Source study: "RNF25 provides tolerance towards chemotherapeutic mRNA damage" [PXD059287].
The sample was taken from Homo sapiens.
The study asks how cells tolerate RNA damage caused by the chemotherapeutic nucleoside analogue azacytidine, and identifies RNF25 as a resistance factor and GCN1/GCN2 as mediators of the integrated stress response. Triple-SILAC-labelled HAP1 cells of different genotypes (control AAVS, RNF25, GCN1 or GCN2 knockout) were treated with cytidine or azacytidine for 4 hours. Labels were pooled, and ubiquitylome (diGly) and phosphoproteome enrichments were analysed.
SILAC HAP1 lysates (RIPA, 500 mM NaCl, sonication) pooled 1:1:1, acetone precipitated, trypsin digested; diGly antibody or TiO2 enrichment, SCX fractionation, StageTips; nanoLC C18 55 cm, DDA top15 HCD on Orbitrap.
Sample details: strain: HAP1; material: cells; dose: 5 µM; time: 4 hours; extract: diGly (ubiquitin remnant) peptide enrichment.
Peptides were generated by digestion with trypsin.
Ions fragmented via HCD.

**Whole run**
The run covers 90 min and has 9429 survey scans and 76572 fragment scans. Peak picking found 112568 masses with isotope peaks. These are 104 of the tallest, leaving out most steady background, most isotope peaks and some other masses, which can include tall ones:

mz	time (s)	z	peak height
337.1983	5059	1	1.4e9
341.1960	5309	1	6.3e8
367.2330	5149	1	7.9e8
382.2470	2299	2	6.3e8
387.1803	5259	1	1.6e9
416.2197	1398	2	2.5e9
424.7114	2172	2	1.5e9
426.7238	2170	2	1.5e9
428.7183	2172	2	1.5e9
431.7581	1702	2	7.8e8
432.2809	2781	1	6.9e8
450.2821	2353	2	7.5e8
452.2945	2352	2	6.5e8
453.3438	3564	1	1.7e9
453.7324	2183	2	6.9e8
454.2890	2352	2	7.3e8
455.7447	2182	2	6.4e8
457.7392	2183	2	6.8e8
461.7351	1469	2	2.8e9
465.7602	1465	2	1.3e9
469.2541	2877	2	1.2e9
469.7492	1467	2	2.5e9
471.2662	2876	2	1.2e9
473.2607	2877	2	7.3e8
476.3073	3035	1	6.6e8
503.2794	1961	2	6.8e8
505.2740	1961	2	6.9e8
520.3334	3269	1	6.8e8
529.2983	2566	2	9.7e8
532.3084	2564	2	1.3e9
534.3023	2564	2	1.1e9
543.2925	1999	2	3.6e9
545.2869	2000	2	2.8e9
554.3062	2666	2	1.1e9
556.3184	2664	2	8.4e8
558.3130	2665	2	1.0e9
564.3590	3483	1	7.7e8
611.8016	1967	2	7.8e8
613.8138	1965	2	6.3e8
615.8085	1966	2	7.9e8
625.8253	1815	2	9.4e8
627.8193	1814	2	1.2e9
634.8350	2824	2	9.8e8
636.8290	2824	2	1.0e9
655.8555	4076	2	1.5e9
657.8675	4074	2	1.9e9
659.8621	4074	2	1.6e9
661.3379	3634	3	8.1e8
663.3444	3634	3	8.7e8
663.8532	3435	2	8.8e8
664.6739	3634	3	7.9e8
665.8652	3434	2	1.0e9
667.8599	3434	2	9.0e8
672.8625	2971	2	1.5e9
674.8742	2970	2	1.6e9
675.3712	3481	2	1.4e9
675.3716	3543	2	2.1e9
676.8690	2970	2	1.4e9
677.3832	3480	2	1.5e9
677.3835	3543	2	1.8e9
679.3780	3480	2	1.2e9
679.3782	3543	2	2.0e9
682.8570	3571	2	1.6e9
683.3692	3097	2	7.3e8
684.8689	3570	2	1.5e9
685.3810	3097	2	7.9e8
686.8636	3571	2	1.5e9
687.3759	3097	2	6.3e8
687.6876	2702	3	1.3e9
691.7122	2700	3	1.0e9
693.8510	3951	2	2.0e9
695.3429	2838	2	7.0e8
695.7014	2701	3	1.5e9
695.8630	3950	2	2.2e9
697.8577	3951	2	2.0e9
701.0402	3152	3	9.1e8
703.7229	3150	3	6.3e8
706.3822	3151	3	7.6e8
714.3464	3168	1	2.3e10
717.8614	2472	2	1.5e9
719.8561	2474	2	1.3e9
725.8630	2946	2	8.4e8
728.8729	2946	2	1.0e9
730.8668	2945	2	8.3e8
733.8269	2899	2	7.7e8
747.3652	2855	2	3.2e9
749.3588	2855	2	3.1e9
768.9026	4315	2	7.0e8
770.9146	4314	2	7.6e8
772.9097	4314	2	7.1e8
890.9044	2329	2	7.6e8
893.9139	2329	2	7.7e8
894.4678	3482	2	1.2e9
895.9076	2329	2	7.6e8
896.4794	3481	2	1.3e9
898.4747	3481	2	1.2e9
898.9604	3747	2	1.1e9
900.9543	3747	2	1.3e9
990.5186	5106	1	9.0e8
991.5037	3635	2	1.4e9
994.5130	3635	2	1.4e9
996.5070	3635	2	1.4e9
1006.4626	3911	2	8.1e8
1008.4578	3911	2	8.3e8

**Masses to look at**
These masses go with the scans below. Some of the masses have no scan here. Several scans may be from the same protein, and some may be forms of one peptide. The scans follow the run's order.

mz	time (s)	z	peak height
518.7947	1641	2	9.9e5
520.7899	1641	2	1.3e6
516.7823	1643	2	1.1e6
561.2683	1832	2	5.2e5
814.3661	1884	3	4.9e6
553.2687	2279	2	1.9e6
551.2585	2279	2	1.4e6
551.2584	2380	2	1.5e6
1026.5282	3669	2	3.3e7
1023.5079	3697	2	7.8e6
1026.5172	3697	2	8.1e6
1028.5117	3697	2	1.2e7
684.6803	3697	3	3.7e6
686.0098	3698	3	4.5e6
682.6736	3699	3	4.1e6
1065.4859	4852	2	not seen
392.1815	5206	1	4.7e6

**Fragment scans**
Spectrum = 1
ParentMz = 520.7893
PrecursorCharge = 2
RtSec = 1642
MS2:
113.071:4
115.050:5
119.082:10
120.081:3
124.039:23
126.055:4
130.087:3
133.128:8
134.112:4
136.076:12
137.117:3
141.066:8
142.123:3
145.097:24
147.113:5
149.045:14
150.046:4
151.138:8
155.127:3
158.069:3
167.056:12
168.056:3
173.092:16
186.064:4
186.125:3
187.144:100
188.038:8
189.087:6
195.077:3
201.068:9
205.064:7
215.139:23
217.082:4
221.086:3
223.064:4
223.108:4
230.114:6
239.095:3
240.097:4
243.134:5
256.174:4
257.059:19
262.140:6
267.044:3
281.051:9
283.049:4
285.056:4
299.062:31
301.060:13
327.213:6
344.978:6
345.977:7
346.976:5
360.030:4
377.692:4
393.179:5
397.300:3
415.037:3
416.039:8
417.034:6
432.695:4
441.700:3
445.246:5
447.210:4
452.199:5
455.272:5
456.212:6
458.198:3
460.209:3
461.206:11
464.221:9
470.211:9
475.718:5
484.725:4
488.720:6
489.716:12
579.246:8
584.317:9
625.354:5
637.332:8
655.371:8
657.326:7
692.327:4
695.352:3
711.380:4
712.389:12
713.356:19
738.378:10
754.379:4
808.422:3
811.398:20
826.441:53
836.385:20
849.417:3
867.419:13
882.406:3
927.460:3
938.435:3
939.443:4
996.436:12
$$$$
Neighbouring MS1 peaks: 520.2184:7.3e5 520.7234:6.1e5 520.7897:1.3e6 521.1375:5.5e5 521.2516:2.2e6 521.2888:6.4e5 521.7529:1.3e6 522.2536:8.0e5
Proposed peptides:
* TIIEEQATK(+8) 99%
From: Nuclear receptor-binding factor 2 (NRBF2, Q96F24)
Identified fragments: 187.14 [a2+], 826.44 [y7+], 215.14 [b2+], 713.36 [y6+], 584.32 [y5+], 327.21 [y3+], 455.27 [y4+], 256.17 [y2+], 137.12 [y1-H2O+], 155.13 [y1+], 695.35 [y6-H2O+]

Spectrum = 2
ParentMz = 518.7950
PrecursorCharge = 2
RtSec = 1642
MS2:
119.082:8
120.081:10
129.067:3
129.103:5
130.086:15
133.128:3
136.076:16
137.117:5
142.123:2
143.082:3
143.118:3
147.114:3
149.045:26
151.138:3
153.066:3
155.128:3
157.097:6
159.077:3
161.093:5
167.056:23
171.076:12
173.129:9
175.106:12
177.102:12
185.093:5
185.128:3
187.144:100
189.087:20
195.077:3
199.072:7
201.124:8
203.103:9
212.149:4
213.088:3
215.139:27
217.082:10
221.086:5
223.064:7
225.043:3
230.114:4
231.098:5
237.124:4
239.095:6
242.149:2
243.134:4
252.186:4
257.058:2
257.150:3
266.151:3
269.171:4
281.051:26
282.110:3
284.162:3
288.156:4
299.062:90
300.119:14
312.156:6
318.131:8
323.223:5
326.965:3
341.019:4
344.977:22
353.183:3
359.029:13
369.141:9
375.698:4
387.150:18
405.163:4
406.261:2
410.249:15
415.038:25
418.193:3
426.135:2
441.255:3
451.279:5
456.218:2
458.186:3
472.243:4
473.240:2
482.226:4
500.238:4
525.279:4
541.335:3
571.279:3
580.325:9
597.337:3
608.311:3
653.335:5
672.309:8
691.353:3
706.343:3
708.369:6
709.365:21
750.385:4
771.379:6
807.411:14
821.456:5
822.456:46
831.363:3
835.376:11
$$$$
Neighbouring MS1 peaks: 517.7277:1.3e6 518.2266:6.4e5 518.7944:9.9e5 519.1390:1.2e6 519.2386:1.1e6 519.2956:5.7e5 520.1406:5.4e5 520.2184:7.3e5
Against scan 1, this peptide measures about 3.99 Da lighter. Recurring here: scan 1's b2+. Moved by the same mass: that scan's y1+ to 151.14, y2+ to 252.19, y3+ to 323.22, y4+ to 451.28, y5+ to 580.33.
Proposed peptides:
* TIIEEQATK(+4) 99%
From: Nuclear receptor-binding factor 2 (NRBF2, Q96F24)
Identified fragments: 187.14 [a2+], 822.46 [y7+], 215.14 [b2+], 709.37 [y6+], 387.15 [int(EEQ)], 369.14 [int(EEQ-H2O)], 580.33 [y5+], 451.28 [y4+], 323.22 [y3+], 500.24 [int(IEEQ)], 252.19 [y2+], 151.14 [y1+], 691.35 [y6-H2O+], 458.19 [int(EEQA)], 133.13 [y1-H2O+]

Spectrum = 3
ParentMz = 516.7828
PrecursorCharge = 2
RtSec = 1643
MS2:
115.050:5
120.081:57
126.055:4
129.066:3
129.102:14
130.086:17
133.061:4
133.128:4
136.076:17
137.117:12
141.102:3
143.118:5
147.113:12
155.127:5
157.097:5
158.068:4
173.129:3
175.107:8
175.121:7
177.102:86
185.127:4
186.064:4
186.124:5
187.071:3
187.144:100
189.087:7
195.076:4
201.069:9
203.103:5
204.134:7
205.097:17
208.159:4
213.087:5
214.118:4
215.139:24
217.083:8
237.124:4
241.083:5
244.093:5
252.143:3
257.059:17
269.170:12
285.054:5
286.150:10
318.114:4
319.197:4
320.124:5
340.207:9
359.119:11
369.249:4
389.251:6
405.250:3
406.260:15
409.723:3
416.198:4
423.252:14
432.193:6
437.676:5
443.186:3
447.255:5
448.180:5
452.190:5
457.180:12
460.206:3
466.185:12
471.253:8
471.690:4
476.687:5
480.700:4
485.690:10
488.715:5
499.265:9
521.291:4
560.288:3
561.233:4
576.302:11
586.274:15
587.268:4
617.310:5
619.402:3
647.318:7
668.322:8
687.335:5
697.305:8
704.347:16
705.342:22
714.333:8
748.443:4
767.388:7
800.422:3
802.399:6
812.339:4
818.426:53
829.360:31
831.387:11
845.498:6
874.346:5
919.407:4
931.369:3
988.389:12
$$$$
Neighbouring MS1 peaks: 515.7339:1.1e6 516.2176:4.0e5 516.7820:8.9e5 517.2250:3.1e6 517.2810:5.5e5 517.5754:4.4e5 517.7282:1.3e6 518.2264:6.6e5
Compared with scan 2, this peptide measures about 4.02 Da lighter. Shared peaks include scan 2's b2+. Moved by the same mass: that scan's y1+ to 147.11, y3+ to 319.20, y4+ to 447.26, y5+ to 576.30, y6+ to 705.34.
Proposed peptides:
* TIIEEQATK 99%
From: Nuclear receptor-binding factor 2 (NRBF2, Q96F24)
Identified fragments: 187.14 [a2+], 818.43 [y7+], 215.14 [b2+], 705.34 [y6+], 130.09 [y1-NH3+], 129.10 [y1-H2O+], 147.11 [y1+], 576.30 [y5+], 767.39 [b7-H2O+], 447.26 [y4+], 687.34 [y6-H2O+], 319.20 [y3+], 800.42 [y7-H2O+]

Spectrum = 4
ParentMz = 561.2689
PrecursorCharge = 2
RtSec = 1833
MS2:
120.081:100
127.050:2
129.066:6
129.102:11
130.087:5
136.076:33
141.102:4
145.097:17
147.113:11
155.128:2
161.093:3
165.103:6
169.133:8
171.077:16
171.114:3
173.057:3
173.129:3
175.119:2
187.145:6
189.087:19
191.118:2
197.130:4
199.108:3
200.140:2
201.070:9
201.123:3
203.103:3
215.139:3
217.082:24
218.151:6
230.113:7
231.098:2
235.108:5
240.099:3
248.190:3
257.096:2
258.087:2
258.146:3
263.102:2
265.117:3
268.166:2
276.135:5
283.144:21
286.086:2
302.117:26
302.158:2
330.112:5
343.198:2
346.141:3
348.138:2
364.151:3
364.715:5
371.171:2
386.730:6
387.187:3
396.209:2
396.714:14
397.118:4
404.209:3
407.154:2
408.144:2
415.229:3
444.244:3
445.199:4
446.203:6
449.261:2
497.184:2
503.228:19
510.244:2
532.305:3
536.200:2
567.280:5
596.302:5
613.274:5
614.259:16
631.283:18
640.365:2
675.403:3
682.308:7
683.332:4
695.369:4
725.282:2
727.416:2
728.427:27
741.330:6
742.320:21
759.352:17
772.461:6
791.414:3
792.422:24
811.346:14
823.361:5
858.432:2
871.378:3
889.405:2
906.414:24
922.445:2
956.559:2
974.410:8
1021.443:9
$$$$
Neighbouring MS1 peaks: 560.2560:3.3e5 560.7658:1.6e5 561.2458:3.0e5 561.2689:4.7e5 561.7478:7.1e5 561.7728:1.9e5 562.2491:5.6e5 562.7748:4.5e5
Proposed peptides:
* TC[+125.0477]PVM[+15.9949]SGGPK[+4.0251] 55%
From: MOB kinase activator 3B (MOB3B, Q86TA1), if the peptide is right
Identified fragments: 728.43 [y8-CH4SO+], 302.12 [a2+], 792.42 [y8+], 396.71 [y8++], 330.11 [b2+], 596.30 [y6+], 364.72 [y8-CH4SO++], 695.37 [y7+], 532.31 [y6-CH4SO+], 248.19 [y2+], 449.26 [y5+]

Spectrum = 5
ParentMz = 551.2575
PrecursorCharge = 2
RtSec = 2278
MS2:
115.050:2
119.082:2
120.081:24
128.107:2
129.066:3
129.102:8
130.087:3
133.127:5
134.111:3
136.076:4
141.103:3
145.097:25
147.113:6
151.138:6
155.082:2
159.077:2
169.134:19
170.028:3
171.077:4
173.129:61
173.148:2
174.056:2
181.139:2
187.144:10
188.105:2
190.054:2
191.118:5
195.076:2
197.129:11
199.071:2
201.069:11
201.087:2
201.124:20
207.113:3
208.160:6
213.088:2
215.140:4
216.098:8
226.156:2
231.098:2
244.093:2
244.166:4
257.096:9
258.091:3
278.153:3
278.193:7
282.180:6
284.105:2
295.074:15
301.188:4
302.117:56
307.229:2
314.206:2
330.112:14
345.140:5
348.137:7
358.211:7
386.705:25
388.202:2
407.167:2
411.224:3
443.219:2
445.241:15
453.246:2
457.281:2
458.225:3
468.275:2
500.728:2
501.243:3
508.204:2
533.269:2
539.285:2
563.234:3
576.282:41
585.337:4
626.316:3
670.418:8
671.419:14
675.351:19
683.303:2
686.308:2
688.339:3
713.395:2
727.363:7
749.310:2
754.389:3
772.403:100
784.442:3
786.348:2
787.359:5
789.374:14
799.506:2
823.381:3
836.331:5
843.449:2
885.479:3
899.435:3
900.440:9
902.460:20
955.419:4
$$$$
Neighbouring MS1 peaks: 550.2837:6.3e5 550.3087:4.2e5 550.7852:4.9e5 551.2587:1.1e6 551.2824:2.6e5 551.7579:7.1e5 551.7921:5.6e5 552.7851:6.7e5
Proposed peptides:
* TC[+125.0477]PVMSGGPK 90%
From: MOB kinase activator 3B (MOB3B, Q86TA1)
Identified fragments: 772.40 [y8+], 302.12 [a2+], 576.28 [y6+], 386.71 [y8++], 675.35 [y7+], 445.24 [y5+], 330.11 [b2+], 129.10 [y1-H2O+], 358.21 [y4+], 147.11 [y1+], 244.17 [y2+], 301.19 [y3+], 754.39 [y8-H2O+], 130.09 [y1-NH3+], 226.16 [y2-H2O+]

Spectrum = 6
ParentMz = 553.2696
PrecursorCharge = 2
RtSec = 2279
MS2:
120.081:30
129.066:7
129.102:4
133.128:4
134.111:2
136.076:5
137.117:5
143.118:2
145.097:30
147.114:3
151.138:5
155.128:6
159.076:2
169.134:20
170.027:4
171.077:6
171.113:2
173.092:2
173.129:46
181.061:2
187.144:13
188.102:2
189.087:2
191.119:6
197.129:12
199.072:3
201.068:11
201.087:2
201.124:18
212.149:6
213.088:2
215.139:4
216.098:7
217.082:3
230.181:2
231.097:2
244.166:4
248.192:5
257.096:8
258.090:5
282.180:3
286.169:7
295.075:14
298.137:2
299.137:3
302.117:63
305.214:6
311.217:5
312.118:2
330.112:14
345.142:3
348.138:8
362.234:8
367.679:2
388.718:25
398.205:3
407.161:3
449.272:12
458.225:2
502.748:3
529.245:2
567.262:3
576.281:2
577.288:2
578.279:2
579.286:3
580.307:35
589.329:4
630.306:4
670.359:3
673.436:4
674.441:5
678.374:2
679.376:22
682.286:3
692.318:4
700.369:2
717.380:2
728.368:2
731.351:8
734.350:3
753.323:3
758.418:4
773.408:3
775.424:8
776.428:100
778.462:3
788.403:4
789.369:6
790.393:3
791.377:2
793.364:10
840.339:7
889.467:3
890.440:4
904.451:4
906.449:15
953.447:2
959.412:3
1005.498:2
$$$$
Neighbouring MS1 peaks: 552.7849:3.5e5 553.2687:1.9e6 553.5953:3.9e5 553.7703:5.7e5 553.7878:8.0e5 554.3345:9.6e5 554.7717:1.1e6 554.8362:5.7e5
Compared with scan 5, this peptide measures about 4.02 Da heavier. The peaks in common include scan 5's b2+. Shifted by that mass: that scan's y1+ to 151.14, y2+ to 248.19, y3+ to 305.21, y4+ to 362.23, y6+ to 580.31.
Proposed peptides:
* TC[+125.0477]PVMSGGPK[+4.0251] 90%
From: MOB kinase activator 3B (MOB3B, Q86TA1)
Identified fragments: 776.43 [y8+], 302.12 [a2+], 580.31 [y6+], 388.72 [y8++], 679.38 [y7+], 330.11 [b2+], 362.23 [y4+], 840.34 [b8-H2O+], 305.21 [y3+], 248.19 [y2+], 151.14 [y1+], 133.13 [y1-H2O+], 758.42 [y8-H2O+], 502.75 [y9++], 299.14 [int(SGGP)], 529.25 [int(PVMSGG)], 134.11 [y1-NH3+], 230.18 [y2-H2O+]

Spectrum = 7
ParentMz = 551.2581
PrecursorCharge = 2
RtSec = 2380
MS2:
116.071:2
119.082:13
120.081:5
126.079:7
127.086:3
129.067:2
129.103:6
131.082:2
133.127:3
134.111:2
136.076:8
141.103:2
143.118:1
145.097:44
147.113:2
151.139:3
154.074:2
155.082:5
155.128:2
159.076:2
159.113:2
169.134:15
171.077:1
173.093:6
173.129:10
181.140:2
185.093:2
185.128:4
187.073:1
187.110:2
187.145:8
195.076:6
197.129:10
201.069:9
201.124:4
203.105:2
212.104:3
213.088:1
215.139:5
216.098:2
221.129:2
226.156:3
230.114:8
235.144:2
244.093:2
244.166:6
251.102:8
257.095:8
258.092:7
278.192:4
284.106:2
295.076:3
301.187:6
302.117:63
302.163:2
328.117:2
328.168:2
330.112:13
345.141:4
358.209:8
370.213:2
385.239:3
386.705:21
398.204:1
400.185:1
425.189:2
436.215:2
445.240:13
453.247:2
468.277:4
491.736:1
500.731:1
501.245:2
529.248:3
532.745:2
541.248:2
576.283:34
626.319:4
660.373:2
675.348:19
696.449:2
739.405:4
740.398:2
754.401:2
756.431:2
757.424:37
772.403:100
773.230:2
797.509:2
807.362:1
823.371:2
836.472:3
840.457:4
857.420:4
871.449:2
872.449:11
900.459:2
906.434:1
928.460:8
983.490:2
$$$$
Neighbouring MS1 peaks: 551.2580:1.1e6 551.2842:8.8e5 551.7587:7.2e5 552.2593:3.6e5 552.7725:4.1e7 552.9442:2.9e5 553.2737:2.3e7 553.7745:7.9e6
Same precursor as scan 5, but 2 min later. Shared peaks include scan 5's y2+, y3+, y4+, y5+, y6+, y7+, y8+ and y8++.
Proposed peptides:
* TC[+125.0477]PVMSGGPK 90%
From: MOB kinase activator 3B (MOB3B, Q86TA1)
Identified fragments: 772.40 [y8+], 302.12 [a2+], 576.28 [y6+], 386.71 [y8++], 675.35 [y7+], 169.13 [int(PV-CO)], 330.11 [b2+], 445.24 [y5+], 197.13 [int(PV)], 358.21 [y4+], 301.19 [y3+], 129.10 [y1-H2O+], 244.17 [y2+], 155.08 [int(GP)], 127.09 [int(GP-CO)], 529.25 [int(PVMSGG)], 212.10 [int(GGP)], 226.16 [y2-H2O+], 328.17 [int(PVM)], 147.11 [y1+], 500.73 [y9++]

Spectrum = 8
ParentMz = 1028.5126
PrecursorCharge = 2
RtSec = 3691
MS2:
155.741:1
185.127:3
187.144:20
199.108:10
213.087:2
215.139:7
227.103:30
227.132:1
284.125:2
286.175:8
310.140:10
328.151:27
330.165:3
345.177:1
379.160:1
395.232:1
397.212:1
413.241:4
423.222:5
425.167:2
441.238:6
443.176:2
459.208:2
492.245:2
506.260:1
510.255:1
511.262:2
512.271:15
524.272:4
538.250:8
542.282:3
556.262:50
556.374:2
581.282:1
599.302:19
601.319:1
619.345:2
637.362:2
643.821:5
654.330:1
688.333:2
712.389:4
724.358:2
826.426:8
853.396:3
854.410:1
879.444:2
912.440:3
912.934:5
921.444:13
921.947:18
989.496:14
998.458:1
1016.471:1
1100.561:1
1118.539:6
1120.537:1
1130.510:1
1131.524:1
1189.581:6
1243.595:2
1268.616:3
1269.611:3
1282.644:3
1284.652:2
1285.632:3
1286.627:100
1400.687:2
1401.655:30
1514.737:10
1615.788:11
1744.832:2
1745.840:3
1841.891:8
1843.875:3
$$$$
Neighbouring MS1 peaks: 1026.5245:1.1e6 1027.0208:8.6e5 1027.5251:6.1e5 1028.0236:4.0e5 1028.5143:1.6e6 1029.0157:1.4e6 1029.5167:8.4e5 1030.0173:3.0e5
Proposed peptides:
* TLPETLDPAEYNISPETR(+10) 99%
From: NADH dehydrogenase [ubiquinone] 1 beta subcomplex subunit 4 (NDUFB4, O95168)
Identified fragments: 1286.63 [y11+], 556.26 [int(PETLD)], 1401.66 [y12+], 227.10 [int(PE)], 328.15 [int(PET)], 187.14 [a2+], 599.30 [y5+], 921.95 [y16++ iso1], 512.27 [y4+], 989.50 [y8+], 921.44 [y16++], 1615.79 [y14+], 199.11 [int(PE-CO)], 310.14 [int(PET-H2O)], 1514.74 [y13+], 826.43 [y7+], 286.18 [y2+], 1841.89 [y16+], 215.14 [b2+], 1118.54 [y9+], 441.24 [b4+], 1189.58 [y10+], 912.93 [y16-NH3++], 423.22 [b4-H2O+], 643.82 [y11++], 712.39 [y6+], 413.24 [a4+], 524.27 [b5-H2O+], 1745.84 [y15+ iso1], 330.17 [int(TLD)], 1269.61 [y11-NH3+], 185.13 [y1+], 1268.62 [y11-H2O+], 542.28 [b5+], 912.44 [y16-H2O++], 1744.83 [y15+], 688.33 [int(PAEYNI)], 637.36 [b6-H2O+], 284.13 [int(DPA)], 213.09 [int(DP)], 459.21 [int(ETLD)], 397.21 [y3-H2O+]

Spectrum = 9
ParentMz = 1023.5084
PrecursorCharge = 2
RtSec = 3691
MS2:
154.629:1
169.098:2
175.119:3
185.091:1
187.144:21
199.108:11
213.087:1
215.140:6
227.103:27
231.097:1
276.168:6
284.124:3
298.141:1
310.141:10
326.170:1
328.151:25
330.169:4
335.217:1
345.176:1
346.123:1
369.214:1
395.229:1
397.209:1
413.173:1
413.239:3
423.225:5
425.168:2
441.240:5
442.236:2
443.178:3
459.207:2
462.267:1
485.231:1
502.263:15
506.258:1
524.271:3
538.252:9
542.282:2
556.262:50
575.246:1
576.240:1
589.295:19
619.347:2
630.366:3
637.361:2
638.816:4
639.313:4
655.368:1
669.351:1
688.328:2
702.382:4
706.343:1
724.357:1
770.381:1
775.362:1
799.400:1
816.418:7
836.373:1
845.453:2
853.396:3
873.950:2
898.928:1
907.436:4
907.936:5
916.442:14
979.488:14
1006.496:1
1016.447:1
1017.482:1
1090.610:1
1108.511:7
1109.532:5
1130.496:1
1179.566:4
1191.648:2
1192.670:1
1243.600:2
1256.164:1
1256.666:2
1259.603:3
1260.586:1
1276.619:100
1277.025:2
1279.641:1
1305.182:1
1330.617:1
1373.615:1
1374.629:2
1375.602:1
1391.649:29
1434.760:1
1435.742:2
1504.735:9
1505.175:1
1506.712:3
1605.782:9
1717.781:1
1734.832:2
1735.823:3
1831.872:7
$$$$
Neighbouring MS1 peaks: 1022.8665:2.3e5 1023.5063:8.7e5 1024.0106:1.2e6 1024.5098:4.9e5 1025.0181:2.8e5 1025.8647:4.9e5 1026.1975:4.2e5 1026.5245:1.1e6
Compared with scan 8, the neutral mass is about 10.01 Da lighter. Shared peaks include scan 8's b2+, b4+ and b5+. Shifted by that mass: that scan's y1+ to 175.12, y2+ to 276.17, y4+ to 502.26, y5+ to 589.30, y6+ to 702.38.
Proposed peptides:
* TLPETLDPAEYNISPETR 99%
From: NADH dehydrogenase [ubiquinone] 1 beta subcomplex subunit 4 (NDUFB4, O95168)
Identified fragments: 1276.62 [y11+], 556.26 [int(PETLD)], 1391.65 [y12+], 227.10 [int(PE)], 328.15 [int(PET)], 187.14 [a2+], 589.30 [y5+], 502.26 [y4+], 979.49 [y8+], 916.44 [y16++], 199.11 [int(PE-CO)], 310.14 [int(PET-H2O)], 1504.74 [y13+], 1605.78 [y14+], 816.42 [y7+], 1831.87 [y16+], 215.14 [b2+], 276.17 [y2+], 423.23 [b4-H2O+], 441.24 [b4+], 907.94 [y16-NH3++], 702.38 [y6+], 1179.57 [y10+], 639.31 [y11++ iso1], 638.82 [y11++], 907.44 [y16-H2O++], 330.17 [int(TLD)], 524.27 [b5-H2O+], 413.24 [a4+], 1735.82 [y15+ iso1], 1259.60 [y11-NH3+], 175.12 [y1+], 284.12 [int(DPA)], 1734.83 [y15+], 637.36 [b6-H2O+], 688.33 [int(PAEYNI)], 542.28 [b5+], 169.10 [int(PA)], 459.21 [int(ETLD)], 1374.63 [y12-NH3+], 213.09 [int(DP)], 799.40 [y7-NH3+], 575.25 [int(PAEYN)], 231.10 [int(ET)], 655.37 [b6+], 397.21 [int(LDPA)], 298.14 [int(PAE)], 1717.78 [y15-NH3+], 485.23 [y4-NH3+], 185.09 [int(SP)], 326.17 [int(LDP)]

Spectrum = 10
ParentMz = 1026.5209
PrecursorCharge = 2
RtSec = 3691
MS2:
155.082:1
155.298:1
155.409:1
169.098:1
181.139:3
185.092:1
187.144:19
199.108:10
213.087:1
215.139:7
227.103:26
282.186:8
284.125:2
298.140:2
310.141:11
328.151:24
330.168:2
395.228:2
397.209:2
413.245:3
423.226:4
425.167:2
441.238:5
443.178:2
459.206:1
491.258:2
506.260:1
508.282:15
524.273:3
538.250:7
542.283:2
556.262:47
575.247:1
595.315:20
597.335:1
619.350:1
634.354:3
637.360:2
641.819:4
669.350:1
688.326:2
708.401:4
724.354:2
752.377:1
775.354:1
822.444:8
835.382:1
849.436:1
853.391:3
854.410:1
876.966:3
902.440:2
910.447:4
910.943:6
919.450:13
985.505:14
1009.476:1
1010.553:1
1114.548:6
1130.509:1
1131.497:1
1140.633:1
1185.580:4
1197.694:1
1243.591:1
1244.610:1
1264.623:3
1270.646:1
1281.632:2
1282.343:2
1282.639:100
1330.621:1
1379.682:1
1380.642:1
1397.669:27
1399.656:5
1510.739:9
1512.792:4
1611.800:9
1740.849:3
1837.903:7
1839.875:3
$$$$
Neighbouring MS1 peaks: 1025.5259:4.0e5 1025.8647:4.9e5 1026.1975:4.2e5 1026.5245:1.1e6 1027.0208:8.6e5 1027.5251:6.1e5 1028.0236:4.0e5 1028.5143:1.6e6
Relative to scan 9, this peptide measures about 6.02 Da heavier. The peaks in common include that scan's b2+, b4+ and b5+. Moved by the same mass: that scan's y1+ to 181.14, y2+ to 282.19, y4+ to 508.28, y5+ to 595.32, y6+ to 708.40.
Proposed peptides:
* TLPETLDPAEYNISPETR(+6) 99%
From: NADH dehydrogenase [ubiquinone] 1 beta subcomplex subunit 4 (NDUFB4, O95168)
Identified fragments: 1282.64 [y11+], 556.26 [int(PETLD)], 1397.67 [y12+], 227.10 [int(PE)], 328.15 [int(PET)], 595.32 [y5+], 187.14 [a2+], 508.28 [y4+], 985.51 [y8+], 919.45 [y16++], 310.14 [int(PET-H2O)], 199.11 [int(PE-CO)], 1611.80 [y14+], 1510.74 [y13+], 822.44 [y7+], 282.19 [y2+], 1837.90 [y16+], 215.14 [b2+], 1114.55 [y9+], 910.94 [y16-NH3++], 441.24 [b4+], 708.40 [y6+], 641.82 [y11++], 910.45 [y16-H2O++], 423.23 [b4-H2O+], 1185.58 [y10+], 1264.62 [y11-H2O+], 181.14 [y1+], 524.27 [b5-H2O+], 1740.85 [y15+], 284.13 [int(DPA)], 330.17 [int(TLD)], 637.36 [b6-H2O+], 397.21 [int(LDPA)], 688.33 [int(PAEYNI)], 542.28 [b5+], 298.14 [int(PAE)], 491.26 [y4-NH3+], 169.10 [int(PA)], 1380.64 [y12-NH3+], 752.38 [b7-H2O+], 213.09 [int(DP)], 459.21 [int(ETLD)], 185.09 [int(SP)], 575.25 [int(PAEYN)], 849.44 [b8-H2O+]

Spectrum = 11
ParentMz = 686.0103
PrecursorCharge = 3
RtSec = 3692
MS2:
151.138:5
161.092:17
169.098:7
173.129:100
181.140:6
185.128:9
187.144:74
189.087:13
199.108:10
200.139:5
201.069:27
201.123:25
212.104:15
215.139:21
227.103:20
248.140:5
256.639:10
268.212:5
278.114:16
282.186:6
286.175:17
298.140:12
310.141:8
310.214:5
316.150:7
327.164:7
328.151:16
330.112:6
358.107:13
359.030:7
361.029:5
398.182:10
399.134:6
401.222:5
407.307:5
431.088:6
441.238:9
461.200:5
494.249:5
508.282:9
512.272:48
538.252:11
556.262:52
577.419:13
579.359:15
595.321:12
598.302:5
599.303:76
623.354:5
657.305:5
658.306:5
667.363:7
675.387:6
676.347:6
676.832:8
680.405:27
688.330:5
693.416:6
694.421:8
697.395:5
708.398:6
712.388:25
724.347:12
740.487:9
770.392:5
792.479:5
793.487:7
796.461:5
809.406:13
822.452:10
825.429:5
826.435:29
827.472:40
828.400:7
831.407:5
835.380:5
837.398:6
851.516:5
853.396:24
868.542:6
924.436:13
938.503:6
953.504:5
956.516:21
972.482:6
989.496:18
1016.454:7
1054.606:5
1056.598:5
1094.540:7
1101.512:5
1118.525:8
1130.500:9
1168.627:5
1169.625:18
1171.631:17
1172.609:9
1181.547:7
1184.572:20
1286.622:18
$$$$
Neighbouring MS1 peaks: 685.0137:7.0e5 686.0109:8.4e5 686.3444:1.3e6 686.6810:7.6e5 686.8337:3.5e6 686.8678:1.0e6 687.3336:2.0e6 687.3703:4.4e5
Same neutral mass as scan 8, at another charge and at about the same time. Shared peaks include scan 8's y1+, y2+, y4+, y5+, y6+, y7+, y8+ and y11+.
Proposed peptides:
* TLPETLDPAEYNISPETR(+10) 99%
From: NADH dehydrogenase [ubiquinone] 1 beta subcomplex subunit 4 (NDUFB4, O95168)
Identified fragments: 599.30 [y5+], 187.14 [a2+], 556.26 [int(PETLD)], 512.27 [y4+], 826.44 [y7+], 712.39 [y6+], 215.14 [b2+], 1286.62 [y11+], 989.50 [y8+], 286.18 [y2+], 328.15 [int(PET)], 809.41 [y7-NH3+], 298.14 [int(PAE)], 199.11 [y3-H2O++], 256.64 [y4++], 185.13 [y1+], 441.24 [b4+], 310.14 [int(PET-H2O)], 770.39 [b7+], 688.33 [int(PAEYNI)], 1101.51 [y9-NH3+]

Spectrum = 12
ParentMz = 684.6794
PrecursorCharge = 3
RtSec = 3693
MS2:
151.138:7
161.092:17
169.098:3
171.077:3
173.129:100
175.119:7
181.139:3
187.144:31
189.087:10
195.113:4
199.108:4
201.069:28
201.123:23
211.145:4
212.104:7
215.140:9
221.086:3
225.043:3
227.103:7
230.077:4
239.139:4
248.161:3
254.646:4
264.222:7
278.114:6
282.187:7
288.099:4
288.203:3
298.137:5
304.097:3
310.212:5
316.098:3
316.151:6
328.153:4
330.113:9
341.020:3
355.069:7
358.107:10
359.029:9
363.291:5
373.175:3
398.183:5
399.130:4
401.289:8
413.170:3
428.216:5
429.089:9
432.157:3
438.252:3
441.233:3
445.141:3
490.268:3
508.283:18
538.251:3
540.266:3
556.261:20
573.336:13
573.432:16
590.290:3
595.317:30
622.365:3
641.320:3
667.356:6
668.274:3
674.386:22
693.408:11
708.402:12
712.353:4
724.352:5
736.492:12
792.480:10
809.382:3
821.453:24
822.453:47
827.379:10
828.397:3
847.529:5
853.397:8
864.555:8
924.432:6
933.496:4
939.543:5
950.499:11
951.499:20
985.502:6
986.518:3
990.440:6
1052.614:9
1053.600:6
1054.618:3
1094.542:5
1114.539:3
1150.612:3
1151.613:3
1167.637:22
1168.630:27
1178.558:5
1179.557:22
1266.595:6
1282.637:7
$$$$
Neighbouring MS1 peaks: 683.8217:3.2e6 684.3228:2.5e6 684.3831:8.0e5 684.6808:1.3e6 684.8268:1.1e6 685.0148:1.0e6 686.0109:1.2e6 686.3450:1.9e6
The same neutral mass as scan 10, in a different charge state and at about the same time. Recurring here: scan 10's y2+, y4+, y5+, y6+, y7+, y8+, y9+ and y11+.
Proposed peptides:
* TLPETLDPAEYNISPETR(+6) 99%
From: NADH dehydrogenase [ubiquinone] 1 beta subcomplex subunit 4 (NDUFB4, O95168)
Identified fragments: 822.45 [y7+], 187.14 [a2+], 595.32 [y5+], 556.26 [int(PETLD)], 508.28 [y4+], 708.40 [y6+], 215.14 [b2+], 1282.64 [y11+], 282.19 [y2+], 985.50 [y8+], 254.65 [y4++], 328.15 [int(PET)], 1114.54 [y9+], 181.14 [y1+], 413.17 [int(DPAE)], 441.23 [b4+], 490.27 [y4-H2O+]

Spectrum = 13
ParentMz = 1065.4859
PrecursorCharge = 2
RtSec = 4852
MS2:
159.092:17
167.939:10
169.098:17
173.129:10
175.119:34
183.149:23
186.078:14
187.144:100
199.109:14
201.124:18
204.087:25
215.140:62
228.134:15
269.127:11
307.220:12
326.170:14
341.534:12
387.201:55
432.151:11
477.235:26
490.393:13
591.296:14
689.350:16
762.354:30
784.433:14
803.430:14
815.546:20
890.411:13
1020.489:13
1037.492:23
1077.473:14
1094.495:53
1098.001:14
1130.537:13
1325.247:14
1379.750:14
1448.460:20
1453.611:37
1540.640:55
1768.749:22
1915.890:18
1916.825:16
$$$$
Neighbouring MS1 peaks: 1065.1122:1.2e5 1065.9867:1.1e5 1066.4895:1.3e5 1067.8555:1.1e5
Proposed peptides:
* TIFDLSC[+125.0477]MGFQGNGFPDR 90%
From: CDK5 regulatory subunit-associated protein 2 (CDK5RAP2, Q96SN8)
Identified fragments: 187.14 [a2+], 215.14 [b2+], 387.20 [y3+], 1540.64 [y13+], 1094.50 [y10+], 1453.61 [y12+], 175.12 [y1+], 762.35 [y7+], 477.24 [b4+], 1037.49 [y9+], 1768.75 [y15+], 201.12 [int(LS)], 1077.47 [y10-NH3+], 591.30 [y5+], 890.41 [y8+], 173.13 [int(LS-CO)]

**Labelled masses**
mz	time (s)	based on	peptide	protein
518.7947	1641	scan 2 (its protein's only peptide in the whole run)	TIIEEQATK(+4)	NRBF2 (rests on one peptide)
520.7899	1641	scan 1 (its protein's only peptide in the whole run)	TIIEEQATK(+8)	NRBF2 (rests on one peptide)
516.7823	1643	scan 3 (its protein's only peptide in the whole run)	TIIEEQATK	NRBF2 (rests on one peptide)
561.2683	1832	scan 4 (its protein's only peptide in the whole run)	TC[+125.0477]PVM[+15.9949]SGGPK[+4.0251] (uncertain)	MOB3B, if the peptide is right (rests on one peptide)
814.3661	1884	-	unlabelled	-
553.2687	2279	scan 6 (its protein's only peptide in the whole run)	TC[+125.0477]PVMSGGPK[+4.0251]	MOB3B (rests on one peptide)
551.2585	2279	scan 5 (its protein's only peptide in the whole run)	TC[+125.0477]PVMSGGPK	MOB3B (rests on one peptide)
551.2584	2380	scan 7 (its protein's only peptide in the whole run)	TC[+125.0477]PVMSGGPK	MOB3B (rests on one peptide)
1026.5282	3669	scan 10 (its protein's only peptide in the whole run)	TLPETLDPAEYNISPETR(+6)	NDUFB4 (rests on one peptide)
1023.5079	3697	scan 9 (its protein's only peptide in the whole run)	TLPETLDPAEYNISPETR	NDUFB4 (rests on one peptide)
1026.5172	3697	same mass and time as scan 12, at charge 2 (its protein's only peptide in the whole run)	TLPETLDPAEYNISPETR(+6)	NDUFB4 (rests on one peptide)
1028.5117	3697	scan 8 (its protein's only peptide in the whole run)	TLPETLDPAEYNISPETR(+10)	NDUFB4 (rests on one peptide)
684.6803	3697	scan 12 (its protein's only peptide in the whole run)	TLPETLDPAEYNISPETR(+6)	NDUFB4 (rests on one peptide)
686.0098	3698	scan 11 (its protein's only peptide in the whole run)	TLPETLDPAEYNISPETR(+10)	NDUFB4 (rests on one peptide)
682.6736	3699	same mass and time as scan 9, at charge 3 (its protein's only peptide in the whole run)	TLPETLDPAEYNISPETR	NDUFB4 (rests on one peptide)
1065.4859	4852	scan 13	TIFDLSC[+125.0477]MGFQGNGFPDR	CDK5RAP2
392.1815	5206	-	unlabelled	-